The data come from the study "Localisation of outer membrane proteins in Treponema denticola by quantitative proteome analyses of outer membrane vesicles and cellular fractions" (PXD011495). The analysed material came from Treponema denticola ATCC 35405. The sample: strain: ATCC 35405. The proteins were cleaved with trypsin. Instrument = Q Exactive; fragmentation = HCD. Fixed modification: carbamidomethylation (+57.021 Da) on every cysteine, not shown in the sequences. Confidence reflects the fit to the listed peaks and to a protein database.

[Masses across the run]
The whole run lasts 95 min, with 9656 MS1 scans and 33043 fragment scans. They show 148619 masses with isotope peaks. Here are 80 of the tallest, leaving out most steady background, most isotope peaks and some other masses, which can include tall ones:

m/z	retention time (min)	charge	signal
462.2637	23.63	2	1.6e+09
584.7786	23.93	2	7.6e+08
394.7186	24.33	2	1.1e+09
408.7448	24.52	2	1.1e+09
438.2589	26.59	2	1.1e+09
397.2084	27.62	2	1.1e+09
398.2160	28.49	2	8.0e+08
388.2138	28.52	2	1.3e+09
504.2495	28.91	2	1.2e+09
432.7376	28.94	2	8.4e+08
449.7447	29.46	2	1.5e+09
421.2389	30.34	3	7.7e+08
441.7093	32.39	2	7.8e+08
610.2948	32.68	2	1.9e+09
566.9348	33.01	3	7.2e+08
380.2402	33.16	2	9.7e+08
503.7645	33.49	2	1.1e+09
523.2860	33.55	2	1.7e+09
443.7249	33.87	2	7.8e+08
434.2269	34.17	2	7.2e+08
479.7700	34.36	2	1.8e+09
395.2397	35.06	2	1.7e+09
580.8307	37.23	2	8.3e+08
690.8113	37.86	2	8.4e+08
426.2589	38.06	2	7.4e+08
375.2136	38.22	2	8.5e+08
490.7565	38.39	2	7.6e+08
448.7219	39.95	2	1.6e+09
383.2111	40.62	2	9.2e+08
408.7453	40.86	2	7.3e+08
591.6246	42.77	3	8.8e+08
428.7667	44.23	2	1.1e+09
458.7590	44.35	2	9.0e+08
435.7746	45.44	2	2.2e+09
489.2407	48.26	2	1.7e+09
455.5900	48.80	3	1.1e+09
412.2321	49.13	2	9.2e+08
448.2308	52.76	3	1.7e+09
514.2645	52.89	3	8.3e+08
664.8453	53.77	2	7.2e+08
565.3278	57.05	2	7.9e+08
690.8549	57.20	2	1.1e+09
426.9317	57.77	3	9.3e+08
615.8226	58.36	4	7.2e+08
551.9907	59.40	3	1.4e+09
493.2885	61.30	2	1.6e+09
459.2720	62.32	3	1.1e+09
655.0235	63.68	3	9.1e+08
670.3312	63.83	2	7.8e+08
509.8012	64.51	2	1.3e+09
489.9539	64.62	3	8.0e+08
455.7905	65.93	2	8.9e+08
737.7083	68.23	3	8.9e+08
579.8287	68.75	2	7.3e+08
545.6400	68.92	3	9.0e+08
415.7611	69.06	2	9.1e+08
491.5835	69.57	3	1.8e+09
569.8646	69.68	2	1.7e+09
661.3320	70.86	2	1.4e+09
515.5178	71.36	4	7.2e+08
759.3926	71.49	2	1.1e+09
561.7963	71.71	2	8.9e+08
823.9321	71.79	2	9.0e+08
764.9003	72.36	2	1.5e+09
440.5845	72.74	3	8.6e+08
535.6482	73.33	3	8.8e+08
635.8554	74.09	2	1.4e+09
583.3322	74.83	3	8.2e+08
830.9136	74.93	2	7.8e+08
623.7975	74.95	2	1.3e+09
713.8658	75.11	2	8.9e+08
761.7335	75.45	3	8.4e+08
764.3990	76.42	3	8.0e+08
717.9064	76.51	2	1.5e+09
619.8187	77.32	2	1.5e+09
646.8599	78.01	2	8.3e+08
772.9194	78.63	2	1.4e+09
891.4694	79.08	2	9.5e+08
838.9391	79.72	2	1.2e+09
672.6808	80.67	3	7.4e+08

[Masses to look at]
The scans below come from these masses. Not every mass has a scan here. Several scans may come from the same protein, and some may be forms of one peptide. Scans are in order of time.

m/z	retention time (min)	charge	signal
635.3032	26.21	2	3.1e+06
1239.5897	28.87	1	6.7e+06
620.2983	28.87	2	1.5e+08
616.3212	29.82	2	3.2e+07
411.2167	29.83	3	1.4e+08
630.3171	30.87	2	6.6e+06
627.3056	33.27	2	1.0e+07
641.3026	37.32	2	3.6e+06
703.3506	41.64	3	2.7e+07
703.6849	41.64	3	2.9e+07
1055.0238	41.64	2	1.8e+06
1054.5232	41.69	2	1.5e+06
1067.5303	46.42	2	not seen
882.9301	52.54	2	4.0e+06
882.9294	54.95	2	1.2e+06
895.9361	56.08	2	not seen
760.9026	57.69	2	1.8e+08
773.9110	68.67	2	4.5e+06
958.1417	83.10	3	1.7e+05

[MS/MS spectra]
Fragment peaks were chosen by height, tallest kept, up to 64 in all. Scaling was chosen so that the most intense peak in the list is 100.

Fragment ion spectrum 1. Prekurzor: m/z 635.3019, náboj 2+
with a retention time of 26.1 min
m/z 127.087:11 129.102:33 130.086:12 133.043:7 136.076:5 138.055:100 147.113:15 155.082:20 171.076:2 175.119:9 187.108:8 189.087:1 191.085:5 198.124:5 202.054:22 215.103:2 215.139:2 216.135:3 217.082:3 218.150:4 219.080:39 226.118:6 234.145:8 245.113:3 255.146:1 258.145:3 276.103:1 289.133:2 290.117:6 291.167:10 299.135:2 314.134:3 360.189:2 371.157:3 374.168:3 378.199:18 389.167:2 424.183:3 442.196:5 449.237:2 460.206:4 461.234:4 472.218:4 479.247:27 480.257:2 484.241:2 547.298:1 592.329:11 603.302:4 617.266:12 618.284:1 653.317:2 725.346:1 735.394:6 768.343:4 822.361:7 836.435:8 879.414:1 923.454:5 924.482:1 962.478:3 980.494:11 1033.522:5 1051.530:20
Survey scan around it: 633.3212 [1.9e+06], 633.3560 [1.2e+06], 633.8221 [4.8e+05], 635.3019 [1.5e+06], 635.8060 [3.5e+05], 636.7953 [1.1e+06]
Possible sequences:
  AM(+15.99)AGSTE(+14.02)ITSGSK: high
Marked peaks:
b2+: 219.080
y1-H2O+: 129.102
y5+: 479.247
b2-CH4SO+: 155.082
y11+: 1051.530
y4+: 378.199
y1+: 147.113
y1-NH3+: 130.086
y6+: 592.329
y10+: 980.494
y3+: 291.167
y2+: 234.145
y8+: 836.435
b3+: 290.117
b3-CH4SO+: 226.118
y7+: 735.394
a2+: 191.085
y11-H2O+: 1033.522
y5-H2O+: 461.234
parent-CH4SO++: 603.302
y2-H2O+: 216.135
internal-TE(+14.02): 245.113
y10-H2O+: 962.478
internal-ST-H2O: 171.076
y4-H2O+: 360.189
internal-IT: 215.139
internal-GSTE(+14.02): 389.167
internal-M(+15.99)AG: 276.103
internal-ST: 189.087

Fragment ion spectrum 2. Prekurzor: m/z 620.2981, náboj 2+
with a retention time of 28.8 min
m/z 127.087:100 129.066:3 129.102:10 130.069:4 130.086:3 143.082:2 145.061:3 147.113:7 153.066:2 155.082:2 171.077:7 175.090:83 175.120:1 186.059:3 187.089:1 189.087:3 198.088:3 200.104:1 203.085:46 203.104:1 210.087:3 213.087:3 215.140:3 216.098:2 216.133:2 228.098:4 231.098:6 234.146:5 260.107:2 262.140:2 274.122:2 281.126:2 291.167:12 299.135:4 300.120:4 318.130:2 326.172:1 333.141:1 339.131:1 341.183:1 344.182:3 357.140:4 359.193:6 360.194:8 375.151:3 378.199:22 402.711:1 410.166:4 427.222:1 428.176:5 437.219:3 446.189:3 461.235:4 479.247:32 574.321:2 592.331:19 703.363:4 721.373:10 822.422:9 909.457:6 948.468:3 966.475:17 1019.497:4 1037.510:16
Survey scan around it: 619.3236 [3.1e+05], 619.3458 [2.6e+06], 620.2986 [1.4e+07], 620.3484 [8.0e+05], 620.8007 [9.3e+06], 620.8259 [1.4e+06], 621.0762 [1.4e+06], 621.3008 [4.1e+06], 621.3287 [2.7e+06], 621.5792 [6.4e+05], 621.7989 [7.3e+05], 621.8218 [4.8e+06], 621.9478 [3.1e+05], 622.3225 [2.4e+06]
Compared with scan 1, the neutral mass is about 30.01 Da lighter. Shared peaks include scan 1's y1+, y2+, y3+, y4+, y5+ and y6+.
Possible sequences:
  AMAGSTEITSGSK: very high
Marked peaks:
a2+: 175.090
b2+: 203.085
y5+: 479.247
y4+: 378.199
y6+: 592.331
y10+: 966.475
y11+: 1037.510
y3+: 291.167
y7+: 721.373
y1-H2O+: 129.102
y8+: 822.422
y1+: 147.113
internal-ST-H2O: 171.077
internal-TE: 231.098
internal-ITSG: 359.193
y9+: 909.457
y2+: 234.146
y11-H2O+: 1019.497
y5-H2O+: 461.235
y7-H2O+: 703.363
internal-STE-H2O: 300.120
y1-NH3+: 130.086
internal-AG: 129.066
internal-ST: 189.087
internal-IT: 215.140
internal-GSTE: 375.151
y10-H2O+: 948.468
internal-AGS-H2O: 198.088
internal-GS: 145.061
internal-TE-H2O: 213.087
internal-TEI: 344.182
b3+: 274.122
internal-STE: 318.130
y6-H2O+: 574.321
internal-MAG: 260.107
internal-AGS: 216.098
y2-H2O+: 216.133
internal-TE-CO: 203.104
internal-TEI-H2O: 326.172
internal-TSGS: 333.141
y8-H2O++: 402.711

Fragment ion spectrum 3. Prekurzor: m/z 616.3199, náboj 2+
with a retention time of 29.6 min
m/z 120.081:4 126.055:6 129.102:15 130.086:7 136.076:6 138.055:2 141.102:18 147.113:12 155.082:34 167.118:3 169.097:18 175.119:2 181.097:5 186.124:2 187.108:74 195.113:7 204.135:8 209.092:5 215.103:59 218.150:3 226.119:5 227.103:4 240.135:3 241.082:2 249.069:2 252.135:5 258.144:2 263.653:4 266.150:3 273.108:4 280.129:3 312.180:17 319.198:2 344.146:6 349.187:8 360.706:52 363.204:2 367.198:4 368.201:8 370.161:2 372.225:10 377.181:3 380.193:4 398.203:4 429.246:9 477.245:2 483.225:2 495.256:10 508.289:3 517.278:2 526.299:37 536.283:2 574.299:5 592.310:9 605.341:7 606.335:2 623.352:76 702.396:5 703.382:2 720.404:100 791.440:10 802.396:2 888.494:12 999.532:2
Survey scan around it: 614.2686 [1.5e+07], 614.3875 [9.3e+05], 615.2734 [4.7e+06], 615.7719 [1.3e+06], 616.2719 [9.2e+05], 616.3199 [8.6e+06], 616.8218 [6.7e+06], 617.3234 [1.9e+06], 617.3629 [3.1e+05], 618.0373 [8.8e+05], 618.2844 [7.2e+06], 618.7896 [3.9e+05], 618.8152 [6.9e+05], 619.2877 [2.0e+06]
Possible sequences:
  AE(+14.02)EPAPPPGPQK: high
Marked peaks:
y7+: 720.404
y6+: 623.352
a2+: 187.108
b2+: 215.103
y7++: 360.706
y5+: 526.299
internal-PG: 155.082
internal-PA-CO: 141.102
internal-PA: 169.097
y6++: 312.180
y1-H2O+: 129.102
y9+: 888.494
y1+: 147.113
y3+: 372.225
y8+: 791.440
y4+: 429.246
internal-PPPG: 349.187
y1-NH3+: 130.086
internal-PP: 195.113
b3+: 344.146
internal-PPG: 252.135
internal-PQ: 226.119
internal-PPPGPQ: 574.299
internal-EP-H2O: 209.092
internal-E(+14.02)E: 273.108
internal-PGPQ: 380.193
internal-EP: 227.103
internal-PAP: 266.150
internal-PP-CO: 167.118
y10-H2O+: 999.532
internal-E(+14.02)EP: 370.161
y2-NH3+: 258.144
internal-PPGPQ: 477.245
y7-NH3+: 703.382
internal-PAPPPG: 517.278
internal-PAPP: 363.204

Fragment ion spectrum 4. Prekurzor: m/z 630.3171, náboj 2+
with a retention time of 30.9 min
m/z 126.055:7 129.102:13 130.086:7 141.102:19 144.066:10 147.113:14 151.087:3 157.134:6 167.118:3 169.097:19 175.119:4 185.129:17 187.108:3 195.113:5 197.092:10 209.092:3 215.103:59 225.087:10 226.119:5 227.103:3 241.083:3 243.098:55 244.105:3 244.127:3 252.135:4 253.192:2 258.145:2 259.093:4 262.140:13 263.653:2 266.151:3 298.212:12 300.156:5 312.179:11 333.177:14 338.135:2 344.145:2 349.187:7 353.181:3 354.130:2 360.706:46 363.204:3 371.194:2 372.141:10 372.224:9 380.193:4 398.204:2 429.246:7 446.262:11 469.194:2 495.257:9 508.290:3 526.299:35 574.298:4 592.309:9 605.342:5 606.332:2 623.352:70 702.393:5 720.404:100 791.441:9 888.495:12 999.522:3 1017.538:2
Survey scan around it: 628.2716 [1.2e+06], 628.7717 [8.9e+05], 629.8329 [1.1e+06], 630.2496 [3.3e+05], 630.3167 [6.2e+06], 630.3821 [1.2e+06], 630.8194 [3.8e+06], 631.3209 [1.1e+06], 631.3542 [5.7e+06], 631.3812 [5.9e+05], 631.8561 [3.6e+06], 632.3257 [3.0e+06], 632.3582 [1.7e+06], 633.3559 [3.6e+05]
Compared with scan 3, the neutral mass is about 27.99 Da heavier. Recurring here: scan 3's y4+, y5+, y6+, y6++, y7+, y7++, y8+ and y9+. Moved by the same mass: that scan's b2+ to 243.098, b3+ to 372.141.
Possible sequences:
  (+42.01)-AEEPAPPPGPQK: high
Marked peaks:
y7+: 720.404
y6+: 623.352
a2+: 215.103
b2+: 243.098
y7++: 360.706
y5+: 526.299
internal-PA: 169.097
internal-PA-CO: 141.102
y1+: 147.113
y1-H2O+: 129.102
y9+: 888.495
y6++: 312.179
b2-H2O+: 225.087
b3+: 372.141
y8+: 791.441
y3+: 372.224
y4+: 429.246
internal-PPPG: 349.187
y1-NH3+: 130.086
internal-PQ: 226.119
internal-PP: 195.113
internal-PGPQ: 380.193
internal-EE: 259.093
internal-PPPGPQ: 574.298
internal-PPG: 252.135
internal-EP-H2O: 209.092
internal-PAP: 266.151
internal-EP: 227.103
internal-EE-H2O: 241.083
internal-PP-CO: 167.118
internal-PAPP: 363.204
y10-H2O+: 999.522
y2-NH3+: 258.145
b3-H2O+: 354.130
y10+: 1017.538
b4+: 469.194
a3+: 344.145

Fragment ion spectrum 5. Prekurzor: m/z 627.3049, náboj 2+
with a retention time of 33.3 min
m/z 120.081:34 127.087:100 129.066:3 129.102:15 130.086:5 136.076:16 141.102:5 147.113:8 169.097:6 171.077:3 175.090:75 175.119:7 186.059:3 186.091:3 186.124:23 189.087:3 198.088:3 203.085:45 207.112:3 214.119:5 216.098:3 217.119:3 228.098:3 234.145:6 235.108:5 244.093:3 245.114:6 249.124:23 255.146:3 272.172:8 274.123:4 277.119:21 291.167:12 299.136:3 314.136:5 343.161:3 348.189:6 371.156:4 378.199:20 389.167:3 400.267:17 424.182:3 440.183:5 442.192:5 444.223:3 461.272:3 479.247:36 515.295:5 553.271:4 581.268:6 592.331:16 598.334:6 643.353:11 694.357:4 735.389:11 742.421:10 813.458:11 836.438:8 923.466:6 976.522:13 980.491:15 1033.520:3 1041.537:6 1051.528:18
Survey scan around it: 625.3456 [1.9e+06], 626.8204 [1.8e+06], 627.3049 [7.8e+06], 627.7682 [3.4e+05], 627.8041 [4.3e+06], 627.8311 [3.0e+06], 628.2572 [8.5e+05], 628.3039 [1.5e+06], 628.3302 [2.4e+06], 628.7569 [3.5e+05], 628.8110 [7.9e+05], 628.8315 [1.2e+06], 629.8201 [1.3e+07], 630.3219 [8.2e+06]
Against scan 2, this peptide measures about 14.01 Da heavier. Shared peaks include that scan's b2+, b3+, y1+, y2+, y3+, y4+, y5+ and y6+. Moved by the same mass: that scan's y7+ to 735.389, y8+ to 836.438, y9+ to 923.466, y10+ to 980.491, y11+ to 1051.528.
Possible sequences:
  AMAGSTE(+14.02)ITSGSK: high
Marked peaks:
a2+: 175.090
b2+: 203.085
y5+: 479.247
y4+: 378.199
y11+: 1051.528
y6+: 592.331
y1-H2O+: 129.102
y10+: 980.491
y3+: 291.167
y7+: 735.389
y1+: 147.113
y8+: 836.438
y2+: 234.145
y9+: 923.466
y1-NH3+: 130.086
b3+: 274.123
internal-GSTE(+14.02): 389.167
y11-H2O+: 1033.520
internal-AGS: 216.098
internal-AGS-H2O: 198.088
y2-NH3+: 217.119

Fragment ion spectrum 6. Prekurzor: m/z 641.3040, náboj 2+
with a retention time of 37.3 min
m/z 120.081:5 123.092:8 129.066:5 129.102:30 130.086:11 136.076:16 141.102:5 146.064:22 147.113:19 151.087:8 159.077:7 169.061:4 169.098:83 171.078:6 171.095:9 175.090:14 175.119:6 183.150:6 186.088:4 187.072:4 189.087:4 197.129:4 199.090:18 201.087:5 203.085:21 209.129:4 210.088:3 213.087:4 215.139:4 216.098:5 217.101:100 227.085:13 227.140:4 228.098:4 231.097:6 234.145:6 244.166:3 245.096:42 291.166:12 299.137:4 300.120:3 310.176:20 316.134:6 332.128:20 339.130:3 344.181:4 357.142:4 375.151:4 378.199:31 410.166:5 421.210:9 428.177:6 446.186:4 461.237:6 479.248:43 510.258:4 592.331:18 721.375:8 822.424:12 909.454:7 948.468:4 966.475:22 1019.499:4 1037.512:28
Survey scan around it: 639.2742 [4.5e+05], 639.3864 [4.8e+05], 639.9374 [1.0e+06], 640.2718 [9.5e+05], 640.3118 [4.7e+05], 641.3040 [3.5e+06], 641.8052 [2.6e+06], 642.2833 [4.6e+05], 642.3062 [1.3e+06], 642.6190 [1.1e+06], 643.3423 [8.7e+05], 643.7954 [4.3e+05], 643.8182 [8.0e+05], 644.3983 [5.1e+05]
Compared with scan 2, this peptide measures about 42.01 Da heavier. The peaks in common include that scan's y4+, y5+, y6+, y7+, y8+, y9+, y10+ and y11+. Moved by the same mass: that scan's b2+ to 245.096, b3+ to 316.134.
Possible sequences:
  (+42.01)-AMAGSTEITSGSK: moderate
Marked peaks:
a2+: 217.101
y5+: 479.248
b2+: 245.096
y4+: 378.199
y1-H2O+: 129.102
y11+: 1037.512
y10+: 966.475
internal-MA: 203.085
y1+: 147.113
y6+: 592.331
internal-MA-CO: 175.090
b2-H2O+: 227.085
y8+: 822.424
y3+: 291.166
y1-NH3+: 130.086
y7+: 721.375
y9+: 909.454
internal-TE: 231.097
y5-H2O+: 461.237
b3+: 316.134
internal-ST-H2O: 171.078
y2+: 234.145
internal-AG: 129.066
internal-AGS: 216.098
y11-H2O+: 1019.499
internal-ST: 189.087
internal-IT-H2O: 197.129
y10-H2O+: 948.468
internal-IT: 215.139
internal-GSTE: 375.151
y11-H2O++: 510.258
internal-TE-H2O: 213.087
internal-TEI: 344.181

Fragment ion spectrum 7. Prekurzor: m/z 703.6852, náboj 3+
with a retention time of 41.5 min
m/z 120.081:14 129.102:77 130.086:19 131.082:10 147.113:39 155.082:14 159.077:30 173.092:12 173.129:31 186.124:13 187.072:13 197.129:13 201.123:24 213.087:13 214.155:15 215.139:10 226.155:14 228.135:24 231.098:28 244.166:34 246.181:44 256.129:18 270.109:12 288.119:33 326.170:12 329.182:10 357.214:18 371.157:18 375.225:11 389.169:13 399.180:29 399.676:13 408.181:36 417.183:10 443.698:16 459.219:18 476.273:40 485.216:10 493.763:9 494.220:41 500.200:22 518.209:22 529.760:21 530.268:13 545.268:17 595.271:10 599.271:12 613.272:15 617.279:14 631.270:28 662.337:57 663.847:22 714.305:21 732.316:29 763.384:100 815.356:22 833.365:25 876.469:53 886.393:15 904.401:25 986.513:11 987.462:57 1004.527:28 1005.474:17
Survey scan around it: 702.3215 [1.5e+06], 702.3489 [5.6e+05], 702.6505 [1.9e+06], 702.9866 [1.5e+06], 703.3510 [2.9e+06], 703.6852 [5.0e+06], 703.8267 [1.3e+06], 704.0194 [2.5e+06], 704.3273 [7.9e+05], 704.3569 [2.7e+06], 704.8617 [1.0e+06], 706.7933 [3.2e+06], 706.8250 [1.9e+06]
Possible sequences:
  TGGKDGDTTATVQITGETEVK selected as M+1: very high
Marked peaks:
y7+: 763.384
y1-H2O+: 129.102
y6+: 662.337
y8+: 876.469
y2+: 246.181
b11-H2O++: 494.220
y4+: 476.273
y1+: 147.113
b9-H2O++: 408.181
internal-TGE: 288.119
internal-TV-CO: 173.129
b2+: 159.077
b8+: 732.316
b7+: 631.270
y9+: 1004.527
internal-ET: 231.098
b10+: 904.401
b9+: 833.365
internal-VQ: 228.135
internal-TV: 201.123
b9-H2O+: 815.356
b8-H2O+: 714.305
y1-NH3+: 130.086
y3-H2O+: 357.214
b5+: 459.219
b10-H2O++: 443.698
b10-H2O+: 886.393
internal-TA-H2O: 155.082
internal-DTTA: 389.169
internal-IT-H2O: 197.129
internal-GE: 187.072
internal-ET-H2O: 213.087
internal-GK: 186.124
internal-TGE-H2O: 270.109
internal-TA: 173.092
y9-H2O+: 986.513
y3+: 375.225
internal-TVQ: 329.182
internal-IT: 215.139
b9++: 417.183
a2+: 131.082
y9-H2O++: 493.763

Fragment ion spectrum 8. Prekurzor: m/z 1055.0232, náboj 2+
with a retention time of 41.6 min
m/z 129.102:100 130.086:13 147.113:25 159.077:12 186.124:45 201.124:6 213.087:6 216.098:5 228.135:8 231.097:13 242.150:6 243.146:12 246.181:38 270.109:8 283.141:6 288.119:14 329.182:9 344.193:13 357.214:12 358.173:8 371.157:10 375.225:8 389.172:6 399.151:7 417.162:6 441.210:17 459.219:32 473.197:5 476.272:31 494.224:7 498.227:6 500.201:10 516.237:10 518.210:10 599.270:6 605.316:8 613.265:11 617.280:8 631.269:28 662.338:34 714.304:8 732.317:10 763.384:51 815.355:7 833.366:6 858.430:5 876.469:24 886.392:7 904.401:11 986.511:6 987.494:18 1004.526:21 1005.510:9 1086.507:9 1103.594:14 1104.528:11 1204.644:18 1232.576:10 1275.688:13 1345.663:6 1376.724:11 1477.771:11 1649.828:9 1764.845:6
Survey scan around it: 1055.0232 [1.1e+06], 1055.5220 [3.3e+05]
Possible sequences:
  TGGKDGDTTATVQITGETEVK selected as M+1: very high
Marked peaks:
y1-H2O+: 129.102
y7+: 763.384
internal-GK: 186.124
y2+: 246.181
y6+: 662.338
b5+: 459.219
y4+: 476.272
b7+: 631.269
y1+: 147.113
y8+: 876.469
y9+: 1004.526
y9-NH3+: 987.494
y11+: 1204.644
b5-H2O+: 441.210
internal-TGE: 288.119
y10+: 1103.594
internal-ET: 231.097
y12+: 1275.688
y1-NH3+: 130.086
b4+: 344.193
y3-H2O+: 357.214
b2+: 159.077
internal-GGK: 243.146
y13+: 1376.724
b10+: 904.401
y14+: 1477.771
b12+: 1104.528
b8+: 732.317
b6+: 516.237
b13+: 1232.576
internal-TVQ: 329.182
y16+: 1649.828
b12-H2O+: 1086.507
y3+: 375.225
b8-H2O+: 714.304
y5+: 605.316
internal-VQ: 228.135
internal-GGKD: 358.173
internal-TGE-H2O: 270.109
b11-H2O++: 494.224
b10-H2O+: 886.392
b9-H2O+: 815.355
b9+: 833.366
y9-H2O+: 986.511
internal-TV: 201.124
y17+: 1764.845
internal-ET-H2O: 213.087
b14+: 1345.663
internal-GETE: 417.162
internal-QI: 242.150
b6-H2O+: 498.227
b3+: 216.098

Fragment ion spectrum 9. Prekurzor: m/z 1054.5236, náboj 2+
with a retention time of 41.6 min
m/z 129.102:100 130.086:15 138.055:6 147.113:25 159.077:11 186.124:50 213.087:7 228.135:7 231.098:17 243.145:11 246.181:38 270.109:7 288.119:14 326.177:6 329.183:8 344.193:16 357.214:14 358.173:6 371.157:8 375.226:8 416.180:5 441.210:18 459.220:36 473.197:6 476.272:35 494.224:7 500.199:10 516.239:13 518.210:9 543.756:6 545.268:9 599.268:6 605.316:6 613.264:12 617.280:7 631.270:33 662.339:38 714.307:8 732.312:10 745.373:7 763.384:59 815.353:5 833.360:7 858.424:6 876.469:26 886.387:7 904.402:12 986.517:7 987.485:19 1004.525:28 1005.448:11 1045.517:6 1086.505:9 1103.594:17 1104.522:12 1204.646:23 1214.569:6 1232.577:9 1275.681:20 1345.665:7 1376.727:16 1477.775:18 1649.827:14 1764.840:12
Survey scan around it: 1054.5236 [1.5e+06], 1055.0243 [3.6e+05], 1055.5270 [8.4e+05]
Possible sequences:
  TGGKDGDTTATVQITGETEVK: very high
Marked peaks:
y1-H2O+: 129.102
y7+: 763.384
internal-GK: 186.124
y2+: 246.181
y6+: 662.339
b5+: 459.220
y4+: 476.272
b7+: 631.270
y9+: 1004.525
y8+: 876.469
y1+: 147.113
y11+: 1204.646
y12+: 1275.681
b5-H2O+: 441.210
y14+: 1477.775
internal-ET: 231.098
y10+: 1103.594
b4+: 344.193
y13+: 1376.727
y1-NH3+: 130.086
internal-TGE: 288.119
y3-H2O+: 357.214
y16+: 1649.827
b6+: 516.239
y17+: 1764.840
b10+: 904.402
b7-H2O+: 613.264
b12+: 1104.522
b2+: 159.077
b11+: 1005.448
internal-GGK: 243.145
b8+: 732.312
b13+: 1232.577
b12-H2O+: 1086.505
internal-TVQ: 329.183
y3+: 375.226
b8-H2O+: 714.307
internal-VQ: 228.135
b14+: 1345.665
b9+: 833.360
b11-H2O++: 494.224
internal-ET-H2O: 213.087
y7-H2O+: 745.373
internal-TGE-H2O: 270.109
b10-H2O+: 886.387
y9-H2O+: 986.517
internal-GGKD: 358.173
y5+: 605.316
b12-H2O++: 543.756
parent-H2O++: 1045.517
b13-H2O+: 1214.569
b9-H2O+: 815.353
internal-KDGD: 416.180

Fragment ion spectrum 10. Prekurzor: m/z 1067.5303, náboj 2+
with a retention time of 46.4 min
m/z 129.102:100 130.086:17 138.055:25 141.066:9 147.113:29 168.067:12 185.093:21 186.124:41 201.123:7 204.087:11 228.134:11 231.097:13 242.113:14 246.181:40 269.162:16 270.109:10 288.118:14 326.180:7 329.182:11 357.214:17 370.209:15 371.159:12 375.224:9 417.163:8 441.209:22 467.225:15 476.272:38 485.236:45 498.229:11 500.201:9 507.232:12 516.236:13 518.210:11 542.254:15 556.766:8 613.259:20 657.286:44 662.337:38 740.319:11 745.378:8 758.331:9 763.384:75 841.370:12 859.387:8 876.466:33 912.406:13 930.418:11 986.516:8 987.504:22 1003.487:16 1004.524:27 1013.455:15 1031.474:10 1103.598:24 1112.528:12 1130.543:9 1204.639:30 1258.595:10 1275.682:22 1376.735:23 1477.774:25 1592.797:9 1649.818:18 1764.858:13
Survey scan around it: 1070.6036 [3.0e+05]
Against scan 9, this peptide measures about 26.01 Da heavier. The peaks in common include that scan's y9+, y10+, y11+, y12+, y13+, y14+, y16+ and y17+. Shifted by that mass: scan 9's b2+ to 185.093, b4+ to 370.209, b5+ to 485.236, b6+ to 542.254, b7+ to 657.286.
Possible sequences:
  (+26.02)-TGGKDGDTTATVQITGETEVK: high
Marked peaks:
y1-H2O+: 129.102
y7+: 763.384
b5+: 485.236
b7+: 657.286
internal-GK: 186.124
y2+: 246.181
y4+: 476.272
y6+: 662.337
y8+: 876.466
y11+: 1204.639
y1+: 147.113
y9+: 1004.524
y14+: 1477.774
y10+: 1103.598
y13+: 1376.735
y9-NH3+: 987.504
y12+: 1275.682
b2+: 185.093
y16+: 1649.818
y1-NH3+: 130.086
y3-H2O+: 357.214
b4+: 370.209
b11-H2O+: 1013.455
b6+: 542.254
b5-H2O+: 467.225
internal-TGE: 288.118
b3+: 242.113
y17+: 1764.858
b10-H2O+: 912.406
b11++: 516.236
internal-ET: 231.097
b12-H2O+: 1112.528
b11-H2O++: 507.232
b9-H2O+: 841.370
b8-H2O+: 740.319
internal-VQ: 228.134
b10+: 930.418
internal-TVQ: 329.182
b13+: 1258.595
internal-TGE-H2O: 270.109
b11+: 1031.474
y3+: 375.224
b8+: 758.331
b12+: 1130.543
y15+: 1592.797
b12-H2O++: 556.766
b9+: 859.387
y7-H2O+: 745.378
internal-GETE: 417.163
y9-H2O+: 986.516
internal-TV: 201.123

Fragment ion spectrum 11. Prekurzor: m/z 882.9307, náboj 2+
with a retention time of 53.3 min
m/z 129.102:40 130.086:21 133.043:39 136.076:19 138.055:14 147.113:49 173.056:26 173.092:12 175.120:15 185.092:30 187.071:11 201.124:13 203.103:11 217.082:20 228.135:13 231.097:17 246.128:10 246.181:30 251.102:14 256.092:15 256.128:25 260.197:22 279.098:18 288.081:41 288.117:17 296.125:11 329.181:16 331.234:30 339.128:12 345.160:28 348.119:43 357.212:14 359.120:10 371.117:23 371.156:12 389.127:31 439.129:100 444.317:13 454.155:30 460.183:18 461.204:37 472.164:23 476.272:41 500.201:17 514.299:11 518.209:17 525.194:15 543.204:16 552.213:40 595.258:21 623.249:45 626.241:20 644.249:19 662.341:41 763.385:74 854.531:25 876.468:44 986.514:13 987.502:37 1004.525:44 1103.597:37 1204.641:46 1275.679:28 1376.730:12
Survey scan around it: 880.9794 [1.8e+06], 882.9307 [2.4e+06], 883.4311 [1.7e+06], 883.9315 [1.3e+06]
Against scan 9, this peptide measures about 343.19 Da lighter. Recurring here: scan 9's y6+, y7+, y8+, y9+, y10+, y11+, y12+ and y13+. Shifted by that mass: scan 9's b6+ to 173.056 (b2+ here), b7+ to 288.081 (b3+ here), b8+ to 389.127 (b4+ here).
Possible sequences:
  DGDTTATVQITGETEVK: very high
Marked peaks:
y7+: 763.385
y1+: 147.113
y11+: 1204.641
y9+: 1004.525
y8+: 876.468
y4+: 476.272
y6+: 662.341
b3+: 288.081
y1-H2O+: 129.102
y10+: 1103.597
y9-NH3+: 987.502
b4+: 389.127
internal-TT-H2O: 185.092
y2+: 246.181
y12+: 1275.679
b2+: 173.056
b5-H2O+: 472.164
b4-H2O+: 371.117
y1-NH3+: 130.086
internal-DT: 217.082
b7-H2O+: 644.249
internal-TGE: 288.117
internal-ET: 231.097
internal-TVQ: 329.181
b6-H2O+: 543.204
y3-H2O+: 357.212
y9-H2O+: 986.514
internal-TV: 201.124
internal-VQ: 228.135
internal-TA: 173.092
y13+: 1376.730
internal-TT: 203.103
internal-GE: 187.071

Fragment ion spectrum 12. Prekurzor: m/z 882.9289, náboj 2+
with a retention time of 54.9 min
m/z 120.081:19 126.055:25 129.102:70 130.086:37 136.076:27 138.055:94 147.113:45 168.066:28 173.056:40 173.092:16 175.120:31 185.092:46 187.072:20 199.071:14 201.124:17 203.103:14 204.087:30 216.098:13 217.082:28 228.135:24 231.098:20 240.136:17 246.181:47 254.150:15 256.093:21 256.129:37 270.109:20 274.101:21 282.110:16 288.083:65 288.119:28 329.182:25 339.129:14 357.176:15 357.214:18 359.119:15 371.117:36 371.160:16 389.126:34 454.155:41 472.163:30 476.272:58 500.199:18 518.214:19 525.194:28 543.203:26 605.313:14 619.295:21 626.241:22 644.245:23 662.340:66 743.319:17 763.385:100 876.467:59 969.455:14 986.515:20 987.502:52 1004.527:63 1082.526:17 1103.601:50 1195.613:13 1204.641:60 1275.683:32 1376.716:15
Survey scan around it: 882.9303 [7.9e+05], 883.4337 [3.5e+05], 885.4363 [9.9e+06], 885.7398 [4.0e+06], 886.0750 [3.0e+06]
Same precursor as scan 11, but 2 min later. Recurring here: scan 11's y6+, y7+, y8+, y9+, y10+, y11+, y12+ and y13+.
Possible sequences:
  DGDTTATVQITGETEVK: very high
Marked peaks:
y7+: 763.385
y1-H2O+: 129.102
y6+: 662.340
b3+: 288.083
y9+: 1004.527
y11+: 1204.641
y8+: 876.467
y4+: 476.272
y9-NH3+: 987.502
y10+: 1103.601
y2+: 246.181
internal-TT-H2O: 185.092
y1+: 147.113
b2+: 173.056
y1-NH3+: 130.086
b4-H2O+: 371.117
b4+: 389.126
y12+: 1275.683
b5-H2O+: 472.163
internal-TGE: 288.119
internal-DT: 217.082
b6-H2O+: 543.203
internal-TVQ: 329.182
internal-VQ: 228.135
y9-H2O+: 986.515
internal-GE: 187.072
internal-ET: 231.098
internal-TGE-H2O: 270.109
y3-H2O+: 357.214
b8-H2O+: 743.319
internal-TV: 201.124
internal-TA: 173.092
y13+: 1376.716
y5+: 605.313
internal-DT-H2O: 199.071
internal-TT: 203.103

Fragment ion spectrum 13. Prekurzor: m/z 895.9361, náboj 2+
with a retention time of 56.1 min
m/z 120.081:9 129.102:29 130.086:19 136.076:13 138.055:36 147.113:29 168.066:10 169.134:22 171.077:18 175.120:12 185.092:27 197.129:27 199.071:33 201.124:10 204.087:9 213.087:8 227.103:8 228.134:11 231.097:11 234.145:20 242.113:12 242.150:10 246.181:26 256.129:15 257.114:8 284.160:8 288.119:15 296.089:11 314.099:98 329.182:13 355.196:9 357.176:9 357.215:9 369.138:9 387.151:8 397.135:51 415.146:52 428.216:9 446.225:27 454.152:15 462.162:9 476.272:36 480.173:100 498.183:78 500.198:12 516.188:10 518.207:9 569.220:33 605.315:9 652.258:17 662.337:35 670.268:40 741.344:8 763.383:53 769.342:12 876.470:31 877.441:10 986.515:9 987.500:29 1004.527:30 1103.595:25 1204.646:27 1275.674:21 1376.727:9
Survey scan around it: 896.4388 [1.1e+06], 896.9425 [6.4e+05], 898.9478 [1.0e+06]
Compared with scan 11, this peptide measures about 26.01 Da heavier. Shared peaks include scan 11's y6+, y7+, y8+, y9+, y10+, y11+, y12+ and y13+. Shifted by that mass: scan 11's b2+ to 199.071, b3+ to 314.099, b4+ to 415.146.
Possible sequences:
  (+26.02)-DGDTTATVQITGETEVK: high
Marked peaks:
b3+: 314.099
b5-H2O+: 498.183
y7+: 763.383
b4+: 415.146
b4-H2O+: 397.135
b7-H2O+: 670.268
y4+: 476.272
y6+: 662.337
b2+: 199.071
b6-H2O+: 569.220
y8+: 876.470
y9+: 1004.527
y1+: 147.113
y1-H2O+: 129.102
y9-NH3+: 987.500
y11+: 1204.646
y2+: 246.181
y10+: 1103.595
y12+: 1275.674
y1-NH3+: 130.086
a2+: 171.077
internal-TGE: 288.119
internal-TVQ: 329.182
b8-H2O+: 769.342
internal-ET: 231.097
internal-VQ: 228.134
b3-H2O+: 296.089
internal-QI: 242.150
internal-TV: 201.124
y13+: 1376.727
y9-H2O+: 986.515
y3-H2O+: 357.215
y5+: 605.315
internal-ET-H2O: 213.087
a4+: 387.151

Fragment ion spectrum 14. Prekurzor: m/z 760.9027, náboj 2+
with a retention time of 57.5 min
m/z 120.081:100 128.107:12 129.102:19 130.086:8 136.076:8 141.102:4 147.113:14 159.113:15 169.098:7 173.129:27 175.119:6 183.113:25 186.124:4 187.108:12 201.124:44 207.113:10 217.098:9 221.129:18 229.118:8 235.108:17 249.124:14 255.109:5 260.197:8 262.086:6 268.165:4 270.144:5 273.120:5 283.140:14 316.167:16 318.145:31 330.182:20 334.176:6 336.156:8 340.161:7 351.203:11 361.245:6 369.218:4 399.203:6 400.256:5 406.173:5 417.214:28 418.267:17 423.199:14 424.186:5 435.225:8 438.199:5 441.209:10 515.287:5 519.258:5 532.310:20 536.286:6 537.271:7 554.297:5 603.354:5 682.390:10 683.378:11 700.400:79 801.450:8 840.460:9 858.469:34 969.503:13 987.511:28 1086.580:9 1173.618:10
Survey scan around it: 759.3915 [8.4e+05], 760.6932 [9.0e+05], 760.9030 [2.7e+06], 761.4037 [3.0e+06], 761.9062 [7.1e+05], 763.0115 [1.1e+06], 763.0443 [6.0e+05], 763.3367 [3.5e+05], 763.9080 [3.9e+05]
Possible sequences:
  VTFSVEGTPANGTLK: very high
Marked peaks:
Imm-F: 120.081
y7+: 700.400
b2+: 201.124
y9+: 858.469
internal-TFS-H2O: 318.145
b4-H2O+: 417.214
y10+: 987.511
a2+: 173.129
b2-H2O+: 183.113
b3-H2O+: 330.182
y5+: 532.310
y1-H2O+: 129.102
internal-TF-CO: 221.129
internal-FS: 235.108
y4+: 418.267
internal-FSV-H2O: 316.167
internal-SV-CO: 159.113
y1+: 147.113
internal-TF: 249.124
internal-PAN: 283.140
y10-H2O+: 969.503
internal-SV: 187.108
y7-NH3+: 683.378
internal-PANGT: 441.209
internal-FS-CO: 207.113
y7-H2O+: 682.390
y12+: 1173.618
y11+: 1086.580
internal-FS-H2O: 217.098
y9-H2O+: 840.460
internal-TFS: 336.156
y2+: 260.197
b4+: 435.225
y8+: 801.450
y1-NH3+: 130.086
internal-VE: 229.118
internal-PA: 169.098
internal-PANG: 340.161
y3+: 361.245
internal-FSV: 334.176
y5-NH3+: 515.287
internal-NGT-H2O: 255.109
internal-PANGTL: 554.297
y4-H2O+: 400.256
internal-NGT: 273.120
internal-TPA: 270.144
internal-PA-CO: 141.102

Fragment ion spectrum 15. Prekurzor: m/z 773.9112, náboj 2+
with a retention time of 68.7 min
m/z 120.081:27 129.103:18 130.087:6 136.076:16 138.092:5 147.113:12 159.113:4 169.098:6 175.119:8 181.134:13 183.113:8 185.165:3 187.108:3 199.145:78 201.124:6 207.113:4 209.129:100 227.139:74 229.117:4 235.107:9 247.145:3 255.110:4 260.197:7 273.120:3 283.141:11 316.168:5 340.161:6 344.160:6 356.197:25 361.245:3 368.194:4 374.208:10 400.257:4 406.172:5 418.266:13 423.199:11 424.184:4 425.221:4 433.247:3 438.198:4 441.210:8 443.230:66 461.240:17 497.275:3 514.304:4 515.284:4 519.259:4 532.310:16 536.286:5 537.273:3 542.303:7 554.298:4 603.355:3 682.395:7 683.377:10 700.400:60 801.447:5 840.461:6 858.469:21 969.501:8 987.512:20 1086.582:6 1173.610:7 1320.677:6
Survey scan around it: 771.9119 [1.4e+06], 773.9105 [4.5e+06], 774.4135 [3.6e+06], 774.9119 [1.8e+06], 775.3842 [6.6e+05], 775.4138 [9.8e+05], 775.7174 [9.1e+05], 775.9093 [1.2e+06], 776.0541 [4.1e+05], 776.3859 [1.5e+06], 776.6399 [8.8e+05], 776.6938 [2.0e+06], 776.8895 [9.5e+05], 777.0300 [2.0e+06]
Compared with scan 14, this peptide measures about 26.02 Da heavier. Recurring here: that scan's y4+, y5+, y7+, y8+, y9+, y10+, y11+ and y12+. Shifted by that mass: scan 14's b2+ to 227.139, b4+ to 461.240.
Possible sequences:
  (+26.02)-VTFSVEGTPANGTLK: high
Marked peaks:
b2-H2O+: 209.129
a2+: 199.145
b2+: 227.139
b4-H2O+: 443.230
y7+: 700.400
Imm-F: 120.081
b3-H2O+: 356.197
y9+: 858.469
y10+: 987.512
y1-H2O+: 129.103
b4+: 461.240
y5+: 532.310
y4+: 418.266
y1+: 147.113
internal-PAN: 283.141
b3+: 374.208
y7-NH3+: 683.377
internal-FS: 235.107
y10-H2O+: 969.501
internal-PANGT: 441.210
y12+: 1173.610
b5-H2O+: 542.303
y7-H2O+: 682.395
y2+: 260.197
y1-NH3+: 130.087
y11+: 1086.582
internal-VE-CO: 201.124
internal-PANG: 340.161
y9-H2O+: 840.461
internal-PA: 169.098
y13+: 1320.677
y8+: 801.447
internal-SV-CO: 159.113
internal-NGT-H2O: 255.110
y5-H2O+: 514.304
internal-PANGTL: 554.298
y4-H2O+: 400.257
y5-NH3+: 515.284
internal-VE: 229.117
internal-FS-CO: 207.113
y3+: 361.245
internal-SV: 187.108
a4+: 433.247
internal-NGT: 273.120

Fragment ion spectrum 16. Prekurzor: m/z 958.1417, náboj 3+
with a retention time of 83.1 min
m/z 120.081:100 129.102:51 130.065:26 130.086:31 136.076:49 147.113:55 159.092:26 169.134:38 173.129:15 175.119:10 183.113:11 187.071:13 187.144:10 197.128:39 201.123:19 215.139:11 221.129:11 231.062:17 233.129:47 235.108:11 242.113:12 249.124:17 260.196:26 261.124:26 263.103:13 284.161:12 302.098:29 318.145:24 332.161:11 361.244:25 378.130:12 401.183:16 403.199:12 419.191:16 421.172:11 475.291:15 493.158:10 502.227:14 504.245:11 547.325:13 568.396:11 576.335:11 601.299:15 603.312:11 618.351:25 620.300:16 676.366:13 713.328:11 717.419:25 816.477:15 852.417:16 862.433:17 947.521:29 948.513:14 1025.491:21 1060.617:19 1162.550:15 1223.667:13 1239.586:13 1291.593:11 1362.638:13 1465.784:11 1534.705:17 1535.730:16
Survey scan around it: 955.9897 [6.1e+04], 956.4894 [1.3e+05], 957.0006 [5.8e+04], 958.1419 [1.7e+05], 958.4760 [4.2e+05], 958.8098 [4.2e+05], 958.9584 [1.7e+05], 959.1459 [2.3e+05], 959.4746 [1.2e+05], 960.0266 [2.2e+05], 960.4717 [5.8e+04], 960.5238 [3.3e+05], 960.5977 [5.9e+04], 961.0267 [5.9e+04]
Possible sequences:
  VPYGTTVTFTATVTAAEHYADEWTIK: high
Marked peaks:
Imm-F: 120.081
y1+: 147.113
y1-H2O+: 129.102
Imm-Y: 136.076
internal-PY-CO: 233.129
b2+: 197.128
a2+: 169.134
y1-NH3+: 130.086
internal-PY: 261.124
Imm-W: 159.092
y2+: 260.196
y3+: 361.244
internal-PYG: 318.145
y8+: 1025.491
internal-TV: 201.123
internal-TF: 249.124
y13+: 1534.705
y7+: 862.433
internal-PYGT: 419.191
y9+: 1162.550
internal-TV-CO: 173.129
b6-H2O+: 601.299
y4+: 547.325
y11+: 1362.638
y5+: 676.366
internal-AD: 187.071
internal-YA: 235.108
internal-TF-CO: 221.129
y8-H2O++: 504.245
internal-TV-H2O: 183.113
internal-TI: 215.139
y10+: 1291.593
internal-TI-CO: 187.144

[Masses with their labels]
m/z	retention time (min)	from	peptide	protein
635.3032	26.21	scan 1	AM(+15.99)AGSTE(+14.02)ITSGSK	Surface antigen, putative (Q73J41)
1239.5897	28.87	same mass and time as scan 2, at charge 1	AMAGSTEITSGSK	Surface antigen, putative (Q73J41)
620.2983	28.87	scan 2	AMAGSTEITSGSK	Surface antigen, putative (Q73J41)
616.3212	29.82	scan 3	AE(+14.02)EPAPPPGPQK	Surface antigen, putative (Q73J41)
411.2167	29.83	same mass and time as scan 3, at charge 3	AE(+14.02)EPAPPPGPQK	Surface antigen, putative (Q73J41)
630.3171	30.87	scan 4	(+42.01)-AEEPAPPPGPQK	Surface antigen, putative (Q73J41)
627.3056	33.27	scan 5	AMAGSTE(+14.02)ITSGSK	Surface antigen, putative (Q73J41)
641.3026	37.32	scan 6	(+42.01)-AMAGSTEITSGSK (uncertain)	Surface antigen, putative (Q73J41), if the peptide is right
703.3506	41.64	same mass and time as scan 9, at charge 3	TGGKDGDTTATVQITGETEVK	Surface antigen, putative (Q73J41)
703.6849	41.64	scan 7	TGGKDGDTTATVQITGETEVK selected as M+1	Surface antigen, putative (Q73J41)
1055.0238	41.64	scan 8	TGGKDGDTTATVQITGETEVK selected as M+1	Surface antigen, putative (Q73J41)
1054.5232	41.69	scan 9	TGGKDGDTTATVQITGETEVK	Surface antigen, putative (Q73J41)
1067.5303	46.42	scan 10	(+26.02)-TGGKDGDTTATVQITGETEVK	Surface antigen, putative (Q73J41)
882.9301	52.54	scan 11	DGDTTATVQITGETEVK	Surface antigen, putative (Q73J41)
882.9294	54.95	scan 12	DGDTTATVQITGETEVK	Surface antigen, putative (Q73J41)
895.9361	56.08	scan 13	(+26.02)-DGDTTATVQITGETEVK	Surface antigen, putative (Q73J41)
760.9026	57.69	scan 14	VTFSVEGTPANGTLK	Surface antigen, putative (Q73J41)
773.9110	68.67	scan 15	(+26.02)-VTFSVEGTPANGTLK	Surface antigen, putative (Q73J41)
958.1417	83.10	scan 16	VPYGTTVTFTATVTAAEHYADEWTIK	Surface antigen, putative (Q73J41)

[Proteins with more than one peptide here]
- Scans 1, 2, 3, 4, 5, 7, 8, 9, 10, 11, 12, 13, 14, 15 and 16: 6 peptides of Surface antigen, putative (TDE_2735, Q73J41). These scans cover residues 32-97 and 103-123 of its 460 residues. Scan 6 may belong here too.